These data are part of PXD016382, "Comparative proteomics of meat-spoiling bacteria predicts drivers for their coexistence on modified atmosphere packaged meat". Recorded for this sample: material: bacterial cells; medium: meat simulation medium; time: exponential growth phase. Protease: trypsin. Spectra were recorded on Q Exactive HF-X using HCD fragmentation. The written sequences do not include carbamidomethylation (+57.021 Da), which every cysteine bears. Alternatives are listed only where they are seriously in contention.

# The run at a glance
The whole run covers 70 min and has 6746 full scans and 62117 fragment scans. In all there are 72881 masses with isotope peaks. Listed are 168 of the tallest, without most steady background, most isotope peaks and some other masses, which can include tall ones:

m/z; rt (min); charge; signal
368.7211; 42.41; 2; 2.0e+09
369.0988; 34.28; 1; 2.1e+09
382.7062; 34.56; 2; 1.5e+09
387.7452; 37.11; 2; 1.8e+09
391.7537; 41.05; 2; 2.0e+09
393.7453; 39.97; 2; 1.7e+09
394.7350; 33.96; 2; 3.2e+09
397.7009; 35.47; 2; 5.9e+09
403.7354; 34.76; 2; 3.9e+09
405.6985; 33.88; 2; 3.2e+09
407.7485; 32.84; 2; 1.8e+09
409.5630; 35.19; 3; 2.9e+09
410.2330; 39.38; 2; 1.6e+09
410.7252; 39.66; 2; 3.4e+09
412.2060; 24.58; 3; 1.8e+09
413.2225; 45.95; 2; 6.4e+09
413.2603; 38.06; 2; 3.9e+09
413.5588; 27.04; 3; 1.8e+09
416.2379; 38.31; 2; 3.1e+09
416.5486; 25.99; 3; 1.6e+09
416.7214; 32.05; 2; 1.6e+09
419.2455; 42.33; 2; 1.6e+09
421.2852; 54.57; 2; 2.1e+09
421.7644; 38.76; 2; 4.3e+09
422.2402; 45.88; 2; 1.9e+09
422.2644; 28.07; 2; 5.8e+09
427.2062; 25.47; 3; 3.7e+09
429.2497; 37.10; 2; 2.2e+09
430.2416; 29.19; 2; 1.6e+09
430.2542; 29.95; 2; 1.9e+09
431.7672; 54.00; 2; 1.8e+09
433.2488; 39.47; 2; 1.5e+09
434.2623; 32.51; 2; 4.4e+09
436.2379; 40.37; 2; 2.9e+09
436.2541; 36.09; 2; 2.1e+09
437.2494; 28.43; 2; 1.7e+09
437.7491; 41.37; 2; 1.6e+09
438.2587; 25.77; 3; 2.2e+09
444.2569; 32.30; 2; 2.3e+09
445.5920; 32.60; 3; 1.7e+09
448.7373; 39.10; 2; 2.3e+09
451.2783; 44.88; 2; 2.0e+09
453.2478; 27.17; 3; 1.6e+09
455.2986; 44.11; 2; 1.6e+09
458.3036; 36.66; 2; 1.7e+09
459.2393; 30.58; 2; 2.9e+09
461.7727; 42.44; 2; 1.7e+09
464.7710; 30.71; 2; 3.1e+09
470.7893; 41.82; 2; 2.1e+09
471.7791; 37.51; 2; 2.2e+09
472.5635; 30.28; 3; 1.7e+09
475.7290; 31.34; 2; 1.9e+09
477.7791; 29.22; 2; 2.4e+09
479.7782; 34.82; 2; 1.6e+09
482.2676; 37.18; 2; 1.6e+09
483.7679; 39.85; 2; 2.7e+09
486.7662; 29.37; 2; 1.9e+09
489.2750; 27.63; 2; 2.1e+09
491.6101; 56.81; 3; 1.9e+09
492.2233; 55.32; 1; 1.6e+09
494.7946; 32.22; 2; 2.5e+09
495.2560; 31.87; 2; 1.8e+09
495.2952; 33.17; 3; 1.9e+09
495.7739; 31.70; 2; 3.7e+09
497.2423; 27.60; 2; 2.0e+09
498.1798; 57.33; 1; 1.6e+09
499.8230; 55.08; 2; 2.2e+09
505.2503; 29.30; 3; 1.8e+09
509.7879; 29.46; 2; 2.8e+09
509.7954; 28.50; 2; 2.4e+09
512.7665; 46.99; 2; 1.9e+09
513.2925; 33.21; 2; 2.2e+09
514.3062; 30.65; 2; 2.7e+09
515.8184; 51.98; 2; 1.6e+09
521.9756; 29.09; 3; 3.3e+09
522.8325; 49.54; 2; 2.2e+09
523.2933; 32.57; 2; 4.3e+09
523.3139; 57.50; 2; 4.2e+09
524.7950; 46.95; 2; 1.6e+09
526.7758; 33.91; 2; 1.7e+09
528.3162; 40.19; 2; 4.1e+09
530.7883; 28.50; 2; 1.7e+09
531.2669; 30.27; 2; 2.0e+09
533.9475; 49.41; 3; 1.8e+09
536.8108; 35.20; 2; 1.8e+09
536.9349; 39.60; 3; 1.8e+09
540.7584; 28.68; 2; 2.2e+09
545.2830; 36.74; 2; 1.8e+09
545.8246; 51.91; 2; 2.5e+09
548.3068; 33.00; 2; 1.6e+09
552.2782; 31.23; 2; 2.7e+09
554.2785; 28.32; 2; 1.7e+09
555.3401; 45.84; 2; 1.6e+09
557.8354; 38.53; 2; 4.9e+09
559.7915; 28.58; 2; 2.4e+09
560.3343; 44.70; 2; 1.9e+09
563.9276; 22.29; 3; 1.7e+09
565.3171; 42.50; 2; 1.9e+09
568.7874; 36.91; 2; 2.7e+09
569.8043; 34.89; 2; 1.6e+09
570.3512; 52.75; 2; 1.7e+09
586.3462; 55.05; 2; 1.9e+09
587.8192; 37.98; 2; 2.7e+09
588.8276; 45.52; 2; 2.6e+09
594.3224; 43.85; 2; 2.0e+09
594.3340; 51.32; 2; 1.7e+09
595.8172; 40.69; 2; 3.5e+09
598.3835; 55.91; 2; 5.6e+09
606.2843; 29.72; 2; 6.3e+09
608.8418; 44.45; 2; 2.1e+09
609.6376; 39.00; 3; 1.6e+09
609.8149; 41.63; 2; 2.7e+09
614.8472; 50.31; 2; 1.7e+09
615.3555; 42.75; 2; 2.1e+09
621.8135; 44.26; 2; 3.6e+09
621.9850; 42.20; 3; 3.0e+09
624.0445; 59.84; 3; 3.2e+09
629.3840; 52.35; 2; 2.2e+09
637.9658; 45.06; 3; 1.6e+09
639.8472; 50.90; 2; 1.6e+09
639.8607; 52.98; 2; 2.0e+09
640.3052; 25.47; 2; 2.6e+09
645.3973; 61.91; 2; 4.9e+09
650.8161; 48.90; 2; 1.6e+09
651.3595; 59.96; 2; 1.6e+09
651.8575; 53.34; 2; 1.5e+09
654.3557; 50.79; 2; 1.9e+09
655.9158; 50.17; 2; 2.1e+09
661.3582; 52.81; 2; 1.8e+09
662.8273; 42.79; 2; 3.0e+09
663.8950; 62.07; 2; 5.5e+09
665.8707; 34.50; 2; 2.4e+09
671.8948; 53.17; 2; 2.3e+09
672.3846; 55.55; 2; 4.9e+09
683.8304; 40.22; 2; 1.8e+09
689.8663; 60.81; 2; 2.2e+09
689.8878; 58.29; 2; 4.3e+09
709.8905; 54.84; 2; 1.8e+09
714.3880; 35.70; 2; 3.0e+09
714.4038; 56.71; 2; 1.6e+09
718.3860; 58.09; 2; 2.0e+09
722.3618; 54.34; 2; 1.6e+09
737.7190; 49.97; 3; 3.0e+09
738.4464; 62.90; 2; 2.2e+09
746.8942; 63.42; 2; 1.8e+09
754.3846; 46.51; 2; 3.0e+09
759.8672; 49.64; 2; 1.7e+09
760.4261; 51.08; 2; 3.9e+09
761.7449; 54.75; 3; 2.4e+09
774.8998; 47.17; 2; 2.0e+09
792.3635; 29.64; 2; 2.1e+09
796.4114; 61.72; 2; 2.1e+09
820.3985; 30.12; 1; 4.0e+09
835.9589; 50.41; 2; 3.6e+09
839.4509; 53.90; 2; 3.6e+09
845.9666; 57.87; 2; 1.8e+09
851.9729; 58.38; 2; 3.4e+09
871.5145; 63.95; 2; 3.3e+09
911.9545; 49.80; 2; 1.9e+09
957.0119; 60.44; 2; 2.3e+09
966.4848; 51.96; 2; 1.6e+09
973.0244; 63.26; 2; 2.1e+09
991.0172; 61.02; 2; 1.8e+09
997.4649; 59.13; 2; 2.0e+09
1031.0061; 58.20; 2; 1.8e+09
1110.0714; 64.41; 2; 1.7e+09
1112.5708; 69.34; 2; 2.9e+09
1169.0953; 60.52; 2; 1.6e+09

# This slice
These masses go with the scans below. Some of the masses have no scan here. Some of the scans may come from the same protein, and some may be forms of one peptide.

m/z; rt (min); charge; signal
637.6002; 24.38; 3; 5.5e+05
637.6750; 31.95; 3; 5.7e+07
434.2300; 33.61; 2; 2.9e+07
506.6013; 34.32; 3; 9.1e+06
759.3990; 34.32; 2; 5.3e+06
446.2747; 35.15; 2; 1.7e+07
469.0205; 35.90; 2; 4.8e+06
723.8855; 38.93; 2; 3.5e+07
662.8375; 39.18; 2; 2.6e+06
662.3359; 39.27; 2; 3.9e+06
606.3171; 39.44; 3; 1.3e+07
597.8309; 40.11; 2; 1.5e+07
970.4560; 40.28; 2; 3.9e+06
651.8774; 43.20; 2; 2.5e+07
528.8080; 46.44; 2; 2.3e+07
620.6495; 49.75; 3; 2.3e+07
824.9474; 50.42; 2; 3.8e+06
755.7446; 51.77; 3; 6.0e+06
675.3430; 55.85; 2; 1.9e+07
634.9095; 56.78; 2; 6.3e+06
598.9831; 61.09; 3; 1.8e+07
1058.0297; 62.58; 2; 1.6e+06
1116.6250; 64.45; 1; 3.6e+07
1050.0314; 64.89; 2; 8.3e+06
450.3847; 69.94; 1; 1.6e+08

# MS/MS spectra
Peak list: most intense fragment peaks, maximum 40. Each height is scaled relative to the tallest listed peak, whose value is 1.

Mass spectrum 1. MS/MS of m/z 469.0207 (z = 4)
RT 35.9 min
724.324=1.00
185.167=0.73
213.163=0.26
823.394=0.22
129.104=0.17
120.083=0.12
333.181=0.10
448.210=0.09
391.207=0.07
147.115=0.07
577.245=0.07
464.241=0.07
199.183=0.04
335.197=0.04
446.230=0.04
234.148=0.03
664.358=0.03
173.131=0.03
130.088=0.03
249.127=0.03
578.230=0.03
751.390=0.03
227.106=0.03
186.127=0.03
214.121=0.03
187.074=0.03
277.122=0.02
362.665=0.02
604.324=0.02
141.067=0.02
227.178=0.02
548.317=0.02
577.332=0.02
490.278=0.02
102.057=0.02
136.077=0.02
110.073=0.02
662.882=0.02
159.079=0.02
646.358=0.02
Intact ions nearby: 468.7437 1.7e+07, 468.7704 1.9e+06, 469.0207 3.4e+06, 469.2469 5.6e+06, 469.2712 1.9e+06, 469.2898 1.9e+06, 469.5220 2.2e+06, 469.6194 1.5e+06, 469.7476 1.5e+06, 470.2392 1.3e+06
Ranked matches:
1. ILKGEAKPEELSIETSK isolated at M+1: 90%
Protein: ABC transporter substrate-binding protein (CKN69_12785, A0A7Z8CX31)
Peak identities:
| m/z | ion |
|---|---|
| 129.10 | y1-H2O |
| 147.12 | y1 |
| 464.24 | y4 |
| 199.18 | a2 |
| 335.20 | y3 |
| 446.23 | y4-H2O |
| 234.15 | y2 |
| 664.36 | y6 |
| 130.09 | y1-NH3 |
| 227.18 | b2 |
| 548.32 | b10 2+ |
| 577.33 | y5 |
| 102.06 | immonium E |

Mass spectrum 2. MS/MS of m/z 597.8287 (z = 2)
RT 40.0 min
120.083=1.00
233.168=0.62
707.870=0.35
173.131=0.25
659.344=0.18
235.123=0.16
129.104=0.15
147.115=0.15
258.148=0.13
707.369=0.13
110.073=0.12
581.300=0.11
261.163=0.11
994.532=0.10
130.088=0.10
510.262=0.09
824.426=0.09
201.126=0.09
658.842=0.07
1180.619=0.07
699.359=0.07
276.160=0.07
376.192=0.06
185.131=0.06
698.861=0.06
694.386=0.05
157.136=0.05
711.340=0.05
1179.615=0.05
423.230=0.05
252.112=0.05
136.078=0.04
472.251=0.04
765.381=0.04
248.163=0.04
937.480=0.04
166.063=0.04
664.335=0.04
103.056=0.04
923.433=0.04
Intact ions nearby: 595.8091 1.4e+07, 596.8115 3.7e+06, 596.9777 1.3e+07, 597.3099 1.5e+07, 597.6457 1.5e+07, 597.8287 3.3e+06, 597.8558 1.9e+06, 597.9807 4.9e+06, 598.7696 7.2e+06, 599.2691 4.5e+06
Ranked matches:
1. TVGIIYNASEK: 99%
Protein: ABC transporter substrate-binding protein (CKN69_12785, A0A7Z8CX31)
Peak identities:
| m/z | ion |
|---|---|
| 173.13 | a2 |
| 129.10 | y1-H2O |
| 147.12 | y1 |
| 258.15 | b3 |
| 994.53 | y9 |
| 130.09 | y1-NH3 |
| 824.43 | y7 |
| 201.13 | b2 |
| 276.16 | y2 |
| 711.34 | y6 |
| 136.08 | immonium Y |
Likely also present: FIDPHNKNELASFEK, charge 3, m/z 596.98; its peaks: b2 261.16, b3 376.19, y3 423.23, y4 510.26, y5 581.30, y6 694.39, y8 937.48, y10 1179.62

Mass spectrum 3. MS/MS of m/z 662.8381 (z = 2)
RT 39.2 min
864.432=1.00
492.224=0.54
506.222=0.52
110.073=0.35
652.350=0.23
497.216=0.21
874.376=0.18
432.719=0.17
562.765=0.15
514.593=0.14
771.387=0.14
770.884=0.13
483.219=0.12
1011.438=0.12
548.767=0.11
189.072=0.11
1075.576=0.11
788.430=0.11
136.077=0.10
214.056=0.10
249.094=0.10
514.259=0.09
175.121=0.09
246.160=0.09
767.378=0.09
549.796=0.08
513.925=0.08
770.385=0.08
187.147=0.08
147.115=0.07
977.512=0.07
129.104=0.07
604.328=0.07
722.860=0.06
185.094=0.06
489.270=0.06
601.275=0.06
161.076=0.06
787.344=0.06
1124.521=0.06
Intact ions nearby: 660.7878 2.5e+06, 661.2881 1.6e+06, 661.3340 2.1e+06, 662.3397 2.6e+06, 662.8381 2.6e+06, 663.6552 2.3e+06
Ranked matches:
1. TM(ox)STVGEIAEAAK isolated at M+1: 55%
Protein: ABC transporter substrate-binding protein (CKN69_12785, A0A7Z8CX31), if the peptide is right
Peak identities:
| m/z | ion |
|---|---|
| 1075.58 | y11 |
| 788.43 | y8 |
| 249.09 | b2 |
| 147.12 | y1 |
| 129.10 | y1-H2O |
| 185.09 | b2-CH4SO |
| 489.27 | y5 |

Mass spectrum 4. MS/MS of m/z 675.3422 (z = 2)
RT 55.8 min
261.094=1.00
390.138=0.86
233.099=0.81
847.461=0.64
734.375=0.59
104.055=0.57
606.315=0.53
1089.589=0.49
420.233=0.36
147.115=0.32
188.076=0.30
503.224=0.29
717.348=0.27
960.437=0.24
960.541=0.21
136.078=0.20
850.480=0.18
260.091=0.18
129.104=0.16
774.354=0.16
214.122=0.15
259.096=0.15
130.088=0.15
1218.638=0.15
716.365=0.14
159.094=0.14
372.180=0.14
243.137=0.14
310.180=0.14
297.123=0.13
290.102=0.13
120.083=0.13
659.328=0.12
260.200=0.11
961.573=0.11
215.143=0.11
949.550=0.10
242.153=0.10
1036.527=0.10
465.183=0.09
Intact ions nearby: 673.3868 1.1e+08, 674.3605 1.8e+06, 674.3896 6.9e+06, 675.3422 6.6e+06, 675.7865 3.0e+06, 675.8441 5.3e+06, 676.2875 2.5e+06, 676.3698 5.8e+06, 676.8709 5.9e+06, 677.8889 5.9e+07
Ranked matches:
1. MEELIQWCIK: 99%
Protein: Mini-ribonuclease 3 (mrnC, A0A2R7ZQV2)
Peak identities:
| m/z | ion |
|---|---|
| 261.09 | b2 |
| 390.14 | b3 |
| 233.10 | a2 |
| 847.46 | y6 |
| 734.38 | y5 |
| 104.06 | immonium M |
| 606.32 | y4 |
| 1089.59 | y8 |
| 420.23 | y3 |
| 147.12 | y1 |
| 503.22 | b4 |
| 717.35 | y5-NH3 |
| 960.54 | y7 |
| 129.10 | y1-H2O |
| 259.10 | EE internal |
| 130.09 | y1-NH3 |
| 1218.64 | y9 |
| 159.09 | immonium W |
| 372.18 | EEL internal |
| 243.14 | EL internal |
| 260.20 | y2 |
| 215.14 | EL-CO internal |
| 242.15 | IQ internal |
Likely also present: GDSMWDYWYK, charge 2, m/z 675.79; its peaks: b3 260.09, y2 310.18, y4 659.33, y5 774.35, y6 960.44

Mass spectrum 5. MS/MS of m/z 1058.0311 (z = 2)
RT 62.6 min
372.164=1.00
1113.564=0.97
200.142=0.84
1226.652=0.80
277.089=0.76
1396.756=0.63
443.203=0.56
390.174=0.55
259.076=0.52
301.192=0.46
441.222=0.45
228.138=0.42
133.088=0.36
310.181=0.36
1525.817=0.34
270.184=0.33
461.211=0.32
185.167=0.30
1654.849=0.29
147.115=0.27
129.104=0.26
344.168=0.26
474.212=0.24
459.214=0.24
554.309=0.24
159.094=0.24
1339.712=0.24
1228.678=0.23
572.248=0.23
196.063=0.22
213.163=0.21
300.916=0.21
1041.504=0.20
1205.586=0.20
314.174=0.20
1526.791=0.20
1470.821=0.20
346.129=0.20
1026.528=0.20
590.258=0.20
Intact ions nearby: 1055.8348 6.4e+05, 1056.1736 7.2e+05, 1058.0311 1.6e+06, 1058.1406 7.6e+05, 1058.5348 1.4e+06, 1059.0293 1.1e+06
Ranked matches:
1. EM(ox)LAEEGLLSETELLMYK: 99%
Protein: Mini-ribonuclease 3 (mrnC, A0A2R7ZQV2)
Peak identities:
| m/z | ion |
|---|---|
| 372.16 | b3-H2O |
| 1113.56 | y9 |
| 1226.65 | y10 |
| 277.09 | b2 |
| 1396.76 | y12 |
| 443.20 | b4-H2O |
| 390.17 | b3 |
| 259.08 | b2-H2O |
| 441.22 | y3 |
| 310.18 | y2 |
| 1525.82 | y13 |
| 461.21 | b4 |
| 1654.85 | y14 |
| 147.12 | y1 |
| 129.10 | y1-H2O |
| 554.31 | y4 |
| 572.25 | b5-H2O |
| 314.17 | LAE internal |
| 1026.53 | y8 |
| 590.26 | b5 |

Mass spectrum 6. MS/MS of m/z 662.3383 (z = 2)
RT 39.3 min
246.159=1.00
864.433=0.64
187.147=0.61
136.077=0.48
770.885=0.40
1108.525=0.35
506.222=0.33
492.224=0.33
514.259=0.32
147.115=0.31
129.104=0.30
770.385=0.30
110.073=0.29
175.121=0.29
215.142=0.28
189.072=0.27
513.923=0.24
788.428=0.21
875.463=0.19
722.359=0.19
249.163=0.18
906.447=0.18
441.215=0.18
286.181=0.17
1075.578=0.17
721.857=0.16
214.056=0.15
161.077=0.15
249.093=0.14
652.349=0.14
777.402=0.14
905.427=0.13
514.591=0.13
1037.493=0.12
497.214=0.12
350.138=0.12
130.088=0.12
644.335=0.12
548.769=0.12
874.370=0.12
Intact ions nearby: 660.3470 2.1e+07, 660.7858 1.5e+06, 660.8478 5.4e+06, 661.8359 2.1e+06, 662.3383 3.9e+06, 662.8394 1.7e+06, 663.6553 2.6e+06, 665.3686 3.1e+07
Ranked matches:
1. TM(ox)STVGEIAEAAK: 90%
Protein: ABC transporter substrate-binding protein (CKN69_12785, A0A7Z8CX31)
Peak identities:
| m/z | ion |
|---|---|
| 147.12 | y1 |
| 129.10 | y1-H2O |
| 788.43 | y8 |
| 1075.58 | y11 |
| 249.09 | b2 |
| 130.09 | y1-NH3 |

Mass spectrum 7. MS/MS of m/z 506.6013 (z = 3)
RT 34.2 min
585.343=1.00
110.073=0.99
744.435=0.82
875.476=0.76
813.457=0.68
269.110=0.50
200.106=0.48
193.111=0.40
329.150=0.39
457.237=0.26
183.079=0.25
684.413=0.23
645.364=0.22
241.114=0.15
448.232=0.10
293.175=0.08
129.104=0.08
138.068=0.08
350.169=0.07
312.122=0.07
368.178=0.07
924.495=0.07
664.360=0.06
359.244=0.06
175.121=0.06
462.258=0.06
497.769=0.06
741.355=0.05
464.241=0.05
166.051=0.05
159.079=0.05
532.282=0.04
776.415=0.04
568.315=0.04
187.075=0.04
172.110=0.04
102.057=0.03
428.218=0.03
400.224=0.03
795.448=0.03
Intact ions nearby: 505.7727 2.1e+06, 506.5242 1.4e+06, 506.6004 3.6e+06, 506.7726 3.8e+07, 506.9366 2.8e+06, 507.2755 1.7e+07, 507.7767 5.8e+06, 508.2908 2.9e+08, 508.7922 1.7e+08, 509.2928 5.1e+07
Ranked matches:
1. GEAKPEELSIETSK: 90%
Protein: ABC transporter substrate-binding protein (CKN69_12785, A0A7Z8CX31)
Peak identities:
| m/z | ion |
|---|---|
| 664.36 | y6 |
| 741.36 | b7 |
| 464.24 | y4 |
| 159.08 | a2 |
| 187.08 | b2 |

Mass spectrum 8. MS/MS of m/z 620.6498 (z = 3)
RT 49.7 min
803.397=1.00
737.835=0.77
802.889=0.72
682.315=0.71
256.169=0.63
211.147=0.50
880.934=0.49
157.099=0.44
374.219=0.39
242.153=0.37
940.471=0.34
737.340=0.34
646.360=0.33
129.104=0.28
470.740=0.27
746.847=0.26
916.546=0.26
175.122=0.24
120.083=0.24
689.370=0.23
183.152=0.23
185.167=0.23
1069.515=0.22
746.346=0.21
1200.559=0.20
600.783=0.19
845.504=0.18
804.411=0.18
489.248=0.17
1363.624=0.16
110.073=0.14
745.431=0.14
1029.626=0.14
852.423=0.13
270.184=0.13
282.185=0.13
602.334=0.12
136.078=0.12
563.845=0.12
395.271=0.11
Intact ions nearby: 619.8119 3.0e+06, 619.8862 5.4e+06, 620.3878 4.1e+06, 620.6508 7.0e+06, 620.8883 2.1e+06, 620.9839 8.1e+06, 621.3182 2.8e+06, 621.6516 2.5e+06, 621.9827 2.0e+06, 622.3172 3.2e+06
Ranked matches:
1. VGVLQYMEHNSLDQAR: 99%
Protein: ABC transporter substrate-binding protein (CKN69_12785, A0A7Z8CX31)
Peak identities:
| m/z | ion |
|---|---|
| 803.40 | y13 2+ iso1 |
| 737.84 | y12-NH3 2+ |
| 802.89 | y13 2+ |
| 682.32 | y11 2+ |
| 256.17 | b3 |
| 880.93 | y15 2+ |
| 157.10 | b2 |
| 374.22 | y3 |
| 242.15 | LQ internal |
| 940.47 | y8 |
| 737.34 | y12-H2O 2+ |
| 129.10 | a2 |
| 470.74 | y8 2+ |
| 746.85 | y12 2+ iso1 |
| 175.12 | y1 |
| 689.37 | y6 |
| 1069.52 | y9 |
| 746.35 | y12 2+ |
| 1200.56 | y10 |
| 600.78 | y10 2+ |
| 489.25 | y4 |
| 1363.62 | y11 |
| 110.07 | immonium H |
| 852.42 | y14 2+ |
| 270.18 | GVL internal |
| 602.33 | y5 |
| 136.08 | immonium Y |

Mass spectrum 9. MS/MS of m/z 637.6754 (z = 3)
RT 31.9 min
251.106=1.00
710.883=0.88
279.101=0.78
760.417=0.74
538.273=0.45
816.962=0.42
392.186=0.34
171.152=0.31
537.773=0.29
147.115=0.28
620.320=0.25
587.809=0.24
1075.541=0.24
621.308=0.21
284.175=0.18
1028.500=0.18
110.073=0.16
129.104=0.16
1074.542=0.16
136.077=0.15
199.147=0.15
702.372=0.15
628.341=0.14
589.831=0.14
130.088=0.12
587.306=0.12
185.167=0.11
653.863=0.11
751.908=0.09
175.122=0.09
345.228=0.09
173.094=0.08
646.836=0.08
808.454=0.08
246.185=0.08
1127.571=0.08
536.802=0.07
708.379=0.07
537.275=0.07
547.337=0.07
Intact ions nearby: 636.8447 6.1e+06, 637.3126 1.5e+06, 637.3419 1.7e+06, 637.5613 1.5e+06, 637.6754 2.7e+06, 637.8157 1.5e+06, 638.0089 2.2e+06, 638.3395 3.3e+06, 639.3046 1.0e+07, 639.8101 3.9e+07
Ranked matches:
1. DYLVNQGQTRPNQLHK: 90%
Protein: Mini-ribonuclease 3 (mrnC, A0A2R7ZQV2)
Peak identities:
| m/z | ion |
|---|---|
| 251.11 | a2 |
| 710.88 | y12 2+ |
| 279.10 | b2 |
| 760.42 | y13 2+ |
| 816.96 | y14 2+ |
| 392.19 | b3 |
| 147.12 | y1 |
| 284.18 | y2 |
| 110.07 | immonium H |
| 129.10 | y1-H2O |
| 136.08 | immonium Y |
| 702.37 | y12-NH3 2+ |
| 589.83 | y10 2+ |
| 130.09 | y1-NH3 |
| 653.86 | y11 2+ |
| 751.91 | y13-NH3 2+ |
| 808.45 | y14-NH3 2+ |

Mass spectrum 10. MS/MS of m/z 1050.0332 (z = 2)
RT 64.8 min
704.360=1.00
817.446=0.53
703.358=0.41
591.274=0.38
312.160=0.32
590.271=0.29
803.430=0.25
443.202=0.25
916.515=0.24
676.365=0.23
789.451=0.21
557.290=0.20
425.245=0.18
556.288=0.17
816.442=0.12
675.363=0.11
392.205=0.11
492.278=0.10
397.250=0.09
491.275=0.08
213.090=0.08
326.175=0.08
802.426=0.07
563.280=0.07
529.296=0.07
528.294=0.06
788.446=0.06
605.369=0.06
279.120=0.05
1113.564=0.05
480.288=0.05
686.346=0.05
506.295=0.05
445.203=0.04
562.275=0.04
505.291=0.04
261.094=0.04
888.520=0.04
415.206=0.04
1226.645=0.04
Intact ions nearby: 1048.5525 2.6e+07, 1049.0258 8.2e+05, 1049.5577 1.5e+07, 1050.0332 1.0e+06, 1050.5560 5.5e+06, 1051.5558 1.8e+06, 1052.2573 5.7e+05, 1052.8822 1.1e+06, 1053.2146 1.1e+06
Against scan 5, this peptide measures about 16.00 Da lighter. Shared peaks include scan 5's y9 and y10. Shifted by that mass: scan 5's b2 to 261.09.
Ranked matches:
1. EMLAEEGLLSETELLMYK: 60%
Protein: Mini-ribonuclease 3 (mrnC, A0A2R7ZQV2), if the peptide is right
Peak identities:
| m/z | ion |
|---|---|
| 1113.56 | y9 |
| 261.09 | b2 |
| 1226.65 | y10 |

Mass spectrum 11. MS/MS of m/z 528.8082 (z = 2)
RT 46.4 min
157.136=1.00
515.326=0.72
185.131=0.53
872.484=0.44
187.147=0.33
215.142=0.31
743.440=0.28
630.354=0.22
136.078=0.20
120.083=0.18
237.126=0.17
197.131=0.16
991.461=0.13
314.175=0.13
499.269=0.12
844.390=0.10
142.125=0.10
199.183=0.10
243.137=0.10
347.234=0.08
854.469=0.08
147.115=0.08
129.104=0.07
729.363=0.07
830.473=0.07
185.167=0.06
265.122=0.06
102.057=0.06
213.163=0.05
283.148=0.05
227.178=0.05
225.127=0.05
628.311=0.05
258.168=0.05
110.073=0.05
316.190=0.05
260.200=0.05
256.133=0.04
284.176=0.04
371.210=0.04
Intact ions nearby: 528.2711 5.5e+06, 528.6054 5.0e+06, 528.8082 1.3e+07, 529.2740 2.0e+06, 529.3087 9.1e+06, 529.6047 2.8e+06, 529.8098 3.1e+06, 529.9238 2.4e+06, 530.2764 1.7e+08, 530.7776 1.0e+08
Ranked matches:
1. ALEIDPASIK: 99%
Protein: ABC transporter substrate-binding protein (CKN69_12785, A0A7Z8CX31)
Peak identities:
| m/z | ion |
|---|---|
| 157.14 | a2 |
| 515.33 | y5 |
| 185.13 | b2 |
| 872.48 | y8 |
| 215.14 | LE-CO internal |
| 743.44 | y7 |
| 630.35 | y6 |
| 314.18 | b3 |
| 243.14 | LE internal |
| 347.23 | y3 |
| 854.47 | y8-H2O |
| 147.12 | y1 |
| 129.10 | y1-H2O |
| 102.06 | immonium E |
| 225.13 | LE-H2O internal |
| 258.17 | y5 2+ |
| 260.20 | y2 |
| 256.13 | PAS internal |

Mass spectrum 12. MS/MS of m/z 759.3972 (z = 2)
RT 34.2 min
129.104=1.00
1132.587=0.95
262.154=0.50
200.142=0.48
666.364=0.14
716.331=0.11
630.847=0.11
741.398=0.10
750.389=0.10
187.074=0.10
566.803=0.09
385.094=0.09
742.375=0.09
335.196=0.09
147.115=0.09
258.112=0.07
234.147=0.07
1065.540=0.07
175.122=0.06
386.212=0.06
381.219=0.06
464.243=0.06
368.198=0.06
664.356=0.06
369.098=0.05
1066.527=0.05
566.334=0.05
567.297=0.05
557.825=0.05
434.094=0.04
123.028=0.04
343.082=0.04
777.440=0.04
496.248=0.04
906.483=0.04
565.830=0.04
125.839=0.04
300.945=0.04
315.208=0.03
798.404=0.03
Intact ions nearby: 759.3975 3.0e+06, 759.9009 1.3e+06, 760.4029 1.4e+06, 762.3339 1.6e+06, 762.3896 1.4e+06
The same neutral mass as scan 7, in a different charge state and at about the same time. Shared peaks include scan 7's b2, y4 and y6.
Ranked matches:
1. GEAKPEELSIETSK: 99%
Protein: ABC transporter substrate-binding protein (CKN69_12785, A0A7Z8CX31)
Peak identities:
| m/z | ion |
|---|---|
| 129.10 | y1-H2O |
| 1132.59 | y10 |
| 666.36 | y12 2+ |
| 630.85 | y11 2+ |
| 750.39 | prec-H2O 2+ |
| 187.07 | b2 |
| 566.80 | y10 2+ |
| 335.20 | y3 |
| 147.12 | y1 |
| 258.11 | b3 |
| 234.15 | y2 |
| 386.21 | b4 |
| 464.24 | y4 |
| 368.20 | b4-H2O |
| 664.36 | y6 |
| 777.44 | y7 |
| 906.48 | y8 |

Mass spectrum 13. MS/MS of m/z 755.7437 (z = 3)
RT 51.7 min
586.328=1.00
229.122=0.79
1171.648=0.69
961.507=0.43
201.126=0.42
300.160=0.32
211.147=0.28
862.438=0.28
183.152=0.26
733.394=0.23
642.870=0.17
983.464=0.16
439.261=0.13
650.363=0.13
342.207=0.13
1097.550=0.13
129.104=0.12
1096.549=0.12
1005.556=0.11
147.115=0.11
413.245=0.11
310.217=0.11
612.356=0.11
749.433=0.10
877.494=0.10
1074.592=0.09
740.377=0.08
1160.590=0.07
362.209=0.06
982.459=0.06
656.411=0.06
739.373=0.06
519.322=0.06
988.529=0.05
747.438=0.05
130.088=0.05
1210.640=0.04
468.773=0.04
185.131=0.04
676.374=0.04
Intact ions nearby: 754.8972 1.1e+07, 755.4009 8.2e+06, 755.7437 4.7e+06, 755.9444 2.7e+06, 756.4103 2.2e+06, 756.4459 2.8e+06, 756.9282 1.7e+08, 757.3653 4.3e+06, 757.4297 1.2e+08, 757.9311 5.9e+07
Ranked matches:
1. VKEVTVSSTNDVQQVMTSLAK isolated at M+1: 90%
Protein: ABC transporter substrate-binding protein (CKN69_12785, A0A7Z8CX31)
Peak identities:
| m/z | ion |
|---|---|
| 201.13 | y2-NH3 |
| 211.15 | b2-NH3 |
| 439.26 | b4-NH3 |
| 650.36 | y6 |
| 129.10 | y1-H2O |
| 1005.56 | y9 |
| 147.12 | y1 |
| 749.43 | y7 |
| 877.49 | y8 |
| 1160.59 | b11 |
| 656.41 | b6 |
| 519.32 | y5 |
| 988.53 | y9-NH3 |
| 130.09 | y1-NH3 |

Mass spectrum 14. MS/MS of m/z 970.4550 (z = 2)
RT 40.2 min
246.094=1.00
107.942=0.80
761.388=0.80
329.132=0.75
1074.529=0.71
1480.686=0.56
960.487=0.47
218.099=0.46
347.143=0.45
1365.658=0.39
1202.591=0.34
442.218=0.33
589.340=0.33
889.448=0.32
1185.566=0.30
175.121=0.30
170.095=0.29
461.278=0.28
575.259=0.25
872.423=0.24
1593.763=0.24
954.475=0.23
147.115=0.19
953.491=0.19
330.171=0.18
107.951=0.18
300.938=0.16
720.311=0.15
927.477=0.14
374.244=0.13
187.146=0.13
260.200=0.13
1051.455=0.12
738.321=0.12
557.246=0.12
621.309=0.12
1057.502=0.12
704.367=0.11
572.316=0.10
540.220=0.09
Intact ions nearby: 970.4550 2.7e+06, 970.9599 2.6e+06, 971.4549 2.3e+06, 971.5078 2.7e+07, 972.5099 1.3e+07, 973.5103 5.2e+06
Ranked matches:
1. NMTLDYQNAQGDQSNLK: 99%
Protein: ABC transporter substrate-binding protein (CKN69_12785, A0A7Z8CX31)
Peak identities:
| m/z | ion |
|---|---|
| 246.09 | b2 |
| 761.39 | y7 |
| 329.13 | b3-H2O |
| 1074.53 | y10 |
| 1480.69 | y13 |
| 960.49 | y9 |
| 218.10 | a2 |
| 347.14 | b3 |
| 1365.66 | y12 |
| 1202.59 | y11 |
| 442.22 | b4-H2O |
| 589.34 | y5 |
| 889.45 | y8 |
| 1185.57 | y11-NH3 |
| 461.28 | y4 |
| 575.26 | b5 |
| 872.42 | y8-NH3 |
| 1593.76 | y14 |
| 147.12 | y1 |
| 330.17 | TLD internal |
| 720.31 | b6-H2O |
| 374.24 | y3 |
| 260.20 | y2 |
| 738.32 | b6 |
| 557.25 | b5-H2O |
| 1057.50 | y10-NH3 |
| 704.37 | y6 |
| 572.32 | y5-NH3 |

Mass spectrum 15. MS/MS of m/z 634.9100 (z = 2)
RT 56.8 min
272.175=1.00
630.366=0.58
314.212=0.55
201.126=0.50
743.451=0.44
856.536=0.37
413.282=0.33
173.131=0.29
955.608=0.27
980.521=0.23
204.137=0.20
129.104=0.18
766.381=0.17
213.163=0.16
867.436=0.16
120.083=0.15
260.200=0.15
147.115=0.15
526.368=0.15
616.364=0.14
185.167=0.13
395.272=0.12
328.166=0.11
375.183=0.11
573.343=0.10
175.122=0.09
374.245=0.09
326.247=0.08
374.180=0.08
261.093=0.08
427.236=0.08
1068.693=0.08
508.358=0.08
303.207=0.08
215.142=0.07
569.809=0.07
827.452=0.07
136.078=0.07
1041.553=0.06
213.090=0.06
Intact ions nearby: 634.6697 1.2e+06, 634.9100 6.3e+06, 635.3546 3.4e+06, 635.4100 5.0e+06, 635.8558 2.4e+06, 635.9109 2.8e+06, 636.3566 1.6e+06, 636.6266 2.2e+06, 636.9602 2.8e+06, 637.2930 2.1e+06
Ranked matches:
1. SLIVLIGAQAVGK: 99%
Protein: Shikimate kinase (CKN69_09065, A0A2R8A3Y7)
Peak identities:
| m/z | ion |
|---|---|
| 630.37 | y7 |
| 314.21 | b3 |
| 201.13 | b2 |
| 743.45 | y8 |
| 856.54 | y9 |
| 413.28 | b4 |
| 173.13 | a2 |
| 955.61 | y10 |
| 204.14 | y2 |
| 129.10 | y1-H2O |
| 213.16 | IV internal |
| 147.12 | y1 |
| 526.37 | b5 |
| 185.17 | IV-CO internal |
| 395.27 | b4-H2O |
| 328.17 | GAQA internal |
| 573.34 | y6 |
| 374.25 | y4 |
| 326.25 | LIV internal |
| 1068.69 | y11 |
| 508.36 | b5-H2O |
| 303.21 | y3 |

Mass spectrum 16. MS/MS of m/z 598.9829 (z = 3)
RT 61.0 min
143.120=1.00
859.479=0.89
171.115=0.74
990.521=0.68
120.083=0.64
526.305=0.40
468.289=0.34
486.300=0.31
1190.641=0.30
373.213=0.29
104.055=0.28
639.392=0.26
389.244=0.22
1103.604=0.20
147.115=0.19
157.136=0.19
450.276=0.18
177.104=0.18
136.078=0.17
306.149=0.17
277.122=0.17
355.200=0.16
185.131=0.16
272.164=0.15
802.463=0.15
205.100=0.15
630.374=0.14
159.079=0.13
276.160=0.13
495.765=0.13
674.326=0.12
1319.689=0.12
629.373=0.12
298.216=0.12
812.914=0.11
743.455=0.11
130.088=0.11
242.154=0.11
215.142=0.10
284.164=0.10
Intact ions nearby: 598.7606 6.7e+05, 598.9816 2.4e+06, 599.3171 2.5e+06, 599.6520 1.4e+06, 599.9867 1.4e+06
Ranked matches:
1. VATGFESLMGYLHLEK: 99%
Protein: Mini-ribonuclease 3 (mrnC, A0A2R7ZQV2)
Peak identities:
| m/z | ion |
|---|---|
| 143.12 | a2 |
| 859.48 | y7 |
| 171.12 | b2 |
| 990.52 | y8 |
| 120.08 | immonium F |
| 526.31 | y4 |
| 1190.64 | y10 |
| 104.06 | immonium M |
| 639.39 | y5 |
| 389.24 | y3 |
| 1103.60 | y9 |
| 147.12 | y1 |
| 177.10 | GF-CO internal |
| 136.08 | immonium Y |
| 306.15 | TGF internal |
| 277.12 | FE internal |
| 272.16 | b3 |
| 802.46 | y6 |
| 205.10 | GF internal |
| 159.08 | TG internal |
| 276.16 | y2 |
| 495.77 | y8 2+ |
| 674.33 | b7-H2O |
| 1319.69 | y11 |
| 812.91 | y14 2+ |
| 130.09 | y1-NH3 |

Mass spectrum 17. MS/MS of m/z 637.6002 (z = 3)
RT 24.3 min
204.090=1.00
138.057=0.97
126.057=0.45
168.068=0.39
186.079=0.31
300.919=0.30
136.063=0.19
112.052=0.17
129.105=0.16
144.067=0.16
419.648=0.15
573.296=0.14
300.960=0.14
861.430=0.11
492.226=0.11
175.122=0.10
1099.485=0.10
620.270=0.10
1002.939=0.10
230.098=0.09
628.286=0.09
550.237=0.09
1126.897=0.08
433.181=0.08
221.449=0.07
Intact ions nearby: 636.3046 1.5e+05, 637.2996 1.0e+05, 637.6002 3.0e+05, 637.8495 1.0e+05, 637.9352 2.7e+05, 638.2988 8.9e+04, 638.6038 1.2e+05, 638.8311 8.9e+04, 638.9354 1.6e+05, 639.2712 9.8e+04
Ranked matches: not identified

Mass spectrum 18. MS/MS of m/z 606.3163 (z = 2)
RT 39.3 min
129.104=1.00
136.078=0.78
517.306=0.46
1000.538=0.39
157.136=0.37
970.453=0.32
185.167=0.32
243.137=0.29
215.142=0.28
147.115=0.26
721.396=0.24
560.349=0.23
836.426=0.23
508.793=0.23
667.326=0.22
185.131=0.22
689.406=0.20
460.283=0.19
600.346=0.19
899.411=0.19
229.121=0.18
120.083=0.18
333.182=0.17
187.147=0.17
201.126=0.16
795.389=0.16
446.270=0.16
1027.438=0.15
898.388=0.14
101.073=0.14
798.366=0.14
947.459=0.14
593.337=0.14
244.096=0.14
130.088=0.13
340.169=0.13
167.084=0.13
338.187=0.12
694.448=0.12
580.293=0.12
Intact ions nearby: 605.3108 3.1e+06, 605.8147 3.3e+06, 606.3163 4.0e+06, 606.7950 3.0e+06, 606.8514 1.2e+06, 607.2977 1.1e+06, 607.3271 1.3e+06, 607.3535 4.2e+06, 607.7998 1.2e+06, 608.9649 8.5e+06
Ranked matches: unidentified

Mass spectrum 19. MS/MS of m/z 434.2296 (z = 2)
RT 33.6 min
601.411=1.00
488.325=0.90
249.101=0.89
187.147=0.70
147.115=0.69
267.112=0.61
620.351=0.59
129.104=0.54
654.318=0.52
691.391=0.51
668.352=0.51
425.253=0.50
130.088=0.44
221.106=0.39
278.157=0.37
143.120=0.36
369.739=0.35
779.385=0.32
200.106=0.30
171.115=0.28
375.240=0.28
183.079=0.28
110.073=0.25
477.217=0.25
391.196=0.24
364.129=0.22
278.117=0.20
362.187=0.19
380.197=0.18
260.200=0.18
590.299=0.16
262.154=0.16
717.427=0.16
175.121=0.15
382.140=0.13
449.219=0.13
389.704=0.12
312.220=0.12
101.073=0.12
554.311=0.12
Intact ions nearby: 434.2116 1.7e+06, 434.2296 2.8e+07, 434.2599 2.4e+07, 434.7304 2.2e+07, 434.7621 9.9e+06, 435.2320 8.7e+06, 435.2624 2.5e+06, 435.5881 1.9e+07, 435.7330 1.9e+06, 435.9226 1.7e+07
Ranked matches:
1. AQNYLMK: 99%
Protein: Mini-ribonuclease 3 (mrnC, A0A2R7ZQV2)
Peak identities:
| m/z | ion |
|---|---|
| 147.12 | y1 |
| 129.10 | y1-H2O |
| 668.35 | y5 |
| 130.09 | y1-NH3 |
| 278.16 | y2 |
| 779.39 | y6-NH3 |
| 200.11 | b2 |
| 183.08 | b2-NH3 |
| 477.22 | b4 |
| 590.30 | b5 |
| 449.22 | a4 |
| 101.07 | immonium Q |
| 554.31 | y4 |
Likely also present: EHILLSR, charge 2, m/z 434.26; its peaks: y1 175.12, y2 262.15, b2 267.11, y3 375.24, b3 380.20, y4 488.33, y5 601.41

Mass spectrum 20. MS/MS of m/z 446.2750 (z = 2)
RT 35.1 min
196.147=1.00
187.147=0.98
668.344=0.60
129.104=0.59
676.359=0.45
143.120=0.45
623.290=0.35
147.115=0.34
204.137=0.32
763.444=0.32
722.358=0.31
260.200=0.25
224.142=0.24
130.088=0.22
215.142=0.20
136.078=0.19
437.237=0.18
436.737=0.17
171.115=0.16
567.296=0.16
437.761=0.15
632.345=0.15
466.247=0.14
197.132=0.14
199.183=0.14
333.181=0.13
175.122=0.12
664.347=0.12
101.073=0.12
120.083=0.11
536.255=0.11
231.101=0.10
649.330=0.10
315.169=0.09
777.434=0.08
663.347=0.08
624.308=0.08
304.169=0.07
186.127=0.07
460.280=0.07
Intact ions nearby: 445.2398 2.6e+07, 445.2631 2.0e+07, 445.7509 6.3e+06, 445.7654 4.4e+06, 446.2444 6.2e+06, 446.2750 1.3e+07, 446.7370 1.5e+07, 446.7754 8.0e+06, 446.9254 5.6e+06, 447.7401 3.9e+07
Ranked matches:
1. KGFVAELK: 99%
Protein: ABC transporter substrate-binding protein (CKN69_12785, A0A7Z8CX31)
Peak identities:
| m/z | ion |
|---|---|
| 129.10 | y1-H2O |
| 147.12 | y1 |
| 763.44 | y7 |
| 260.20 | y2 |
| 130.09 | y1-NH3 |
| 437.76 | prec-NH3 2+ |
| 632.35 | b6 |
| 120.08 | immonium F |
| 186.13 | b2 |
| 460.28 | y4 |

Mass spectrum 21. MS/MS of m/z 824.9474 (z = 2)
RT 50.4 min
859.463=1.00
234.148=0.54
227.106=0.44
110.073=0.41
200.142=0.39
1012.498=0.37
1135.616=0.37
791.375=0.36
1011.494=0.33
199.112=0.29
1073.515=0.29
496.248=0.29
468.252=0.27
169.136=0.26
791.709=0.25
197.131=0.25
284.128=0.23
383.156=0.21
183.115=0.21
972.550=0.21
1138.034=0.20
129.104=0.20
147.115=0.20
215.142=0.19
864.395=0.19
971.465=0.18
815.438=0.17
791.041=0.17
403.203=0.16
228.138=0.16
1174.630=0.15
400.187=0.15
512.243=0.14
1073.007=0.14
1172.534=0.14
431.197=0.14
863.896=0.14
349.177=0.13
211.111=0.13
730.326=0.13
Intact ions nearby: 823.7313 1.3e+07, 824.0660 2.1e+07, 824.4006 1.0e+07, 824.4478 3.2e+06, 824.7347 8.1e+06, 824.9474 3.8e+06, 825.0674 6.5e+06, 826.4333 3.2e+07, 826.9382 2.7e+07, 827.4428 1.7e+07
Ranked matches:
1. QVDGIYIPTDNTLAK isolated at M+1: 90%
Protein: ABC transporter substrate-binding protein (CKN69_12785, A0A7Z8CX31)
Peak identities:
| m/z | ion |
|---|---|
| 859.46 | y8 |
| 200.14 | a2 |
| 1135.62 | y10 |
| 496.25 | b5-NH3 |
| 972.55 | y9 |
| 129.10 | y1-H2O |
| 147.12 | y1 |
| 815.44 | prec-H2O 2+ |
| 228.14 | b2 |
| 400.19 | b4 |
| 211.11 | b2-NH3 |

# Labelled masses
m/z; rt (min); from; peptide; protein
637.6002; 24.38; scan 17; unknown; -
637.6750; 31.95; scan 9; DYLVNQGQTRPNQLHK; mrnC
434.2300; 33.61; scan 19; AQNYLMK; mrnC
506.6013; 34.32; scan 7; GEAKPEELSIETSK; ABC transporter substrate-binding protein (A0A7Z8CX31)
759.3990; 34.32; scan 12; GEAKPEELSIETSK; ABC transporter substrate-binding protein (A0A7Z8CX31)
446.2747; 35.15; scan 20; KGFVAELK; ABC transporter substrate-binding protein (A0A7Z8CX31)
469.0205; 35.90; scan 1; ILKGEAKPEELSIETSK isolated at M+1; ABC transporter substrate-binding protein (A0A7Z8CX31)
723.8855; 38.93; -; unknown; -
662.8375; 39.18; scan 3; TM(ox)STVGEIAEAAK isolated at M+1 (uncertain); ABC transporter substrate-binding protein (A0A7Z8CX31), if the peptide is right
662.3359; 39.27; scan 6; TM(ox)STVGEIAEAAK; ABC transporter substrate-binding protein (A0A7Z8CX31)
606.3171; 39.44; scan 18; unknown; -
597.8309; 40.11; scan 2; TVGIIYNASEK; ABC transporter substrate-binding protein (A0A7Z8CX31)
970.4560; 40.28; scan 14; NMTLDYQNAQGDQSNLK; ABC transporter substrate-binding protein (A0A7Z8CX31)
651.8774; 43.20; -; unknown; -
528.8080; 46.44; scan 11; ALEIDPASIK; ABC transporter substrate-binding protein (A0A7Z8CX31)
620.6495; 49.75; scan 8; VGVLQYMEHNSLDQAR; ABC transporter substrate-binding protein (A0A7Z8CX31)
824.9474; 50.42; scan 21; QVDGIYIPTDNTLAK isolated at M+1; ABC transporter substrate-binding protein (A0A7Z8CX31)
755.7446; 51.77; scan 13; VKEVTVSSTNDVQQVMTSLAK isolated at M+1; ABC transporter substrate-binding protein (A0A7Z8CX31)
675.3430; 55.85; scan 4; MEELIQWCIK; mrnC
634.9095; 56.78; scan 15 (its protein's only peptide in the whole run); SLIVLIGAQAVGK; Shikimate kinase (A0A2R8A3Y7) (rests on one peptide)
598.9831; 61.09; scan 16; VATGFESLMGYLHLEK; mrnC
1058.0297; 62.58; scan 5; EM(ox)LAEEGLLSETELLMYK; mrnC
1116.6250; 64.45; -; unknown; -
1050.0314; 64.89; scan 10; EMLAEEGLLSETELLMYK (uncertain); mrnC, if the peptide is right
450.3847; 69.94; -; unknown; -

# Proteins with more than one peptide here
- Scans 1, 2, 6, 7, 8, 11, 12, 13, 14, 20 and 21: 10 peptides of ABC transporter substrate-binding protein (CKN69_12785, A0A7Z8CX31). These scans cover residues 41-64, 73-89, 172-182, 202-250, 287-303 and 316-325 of its 328 residues. Scan 3 may belong here too.
- Scans 4, 5, 9, 16 and 19: 5 peptides of Mini-ribonuclease 3 (mrnC, A0A2R7ZQV2). These scans cover residues 41-56, 66-90, 111-126 and 131-140 of its 149 residues. Scan 10 may belong here too.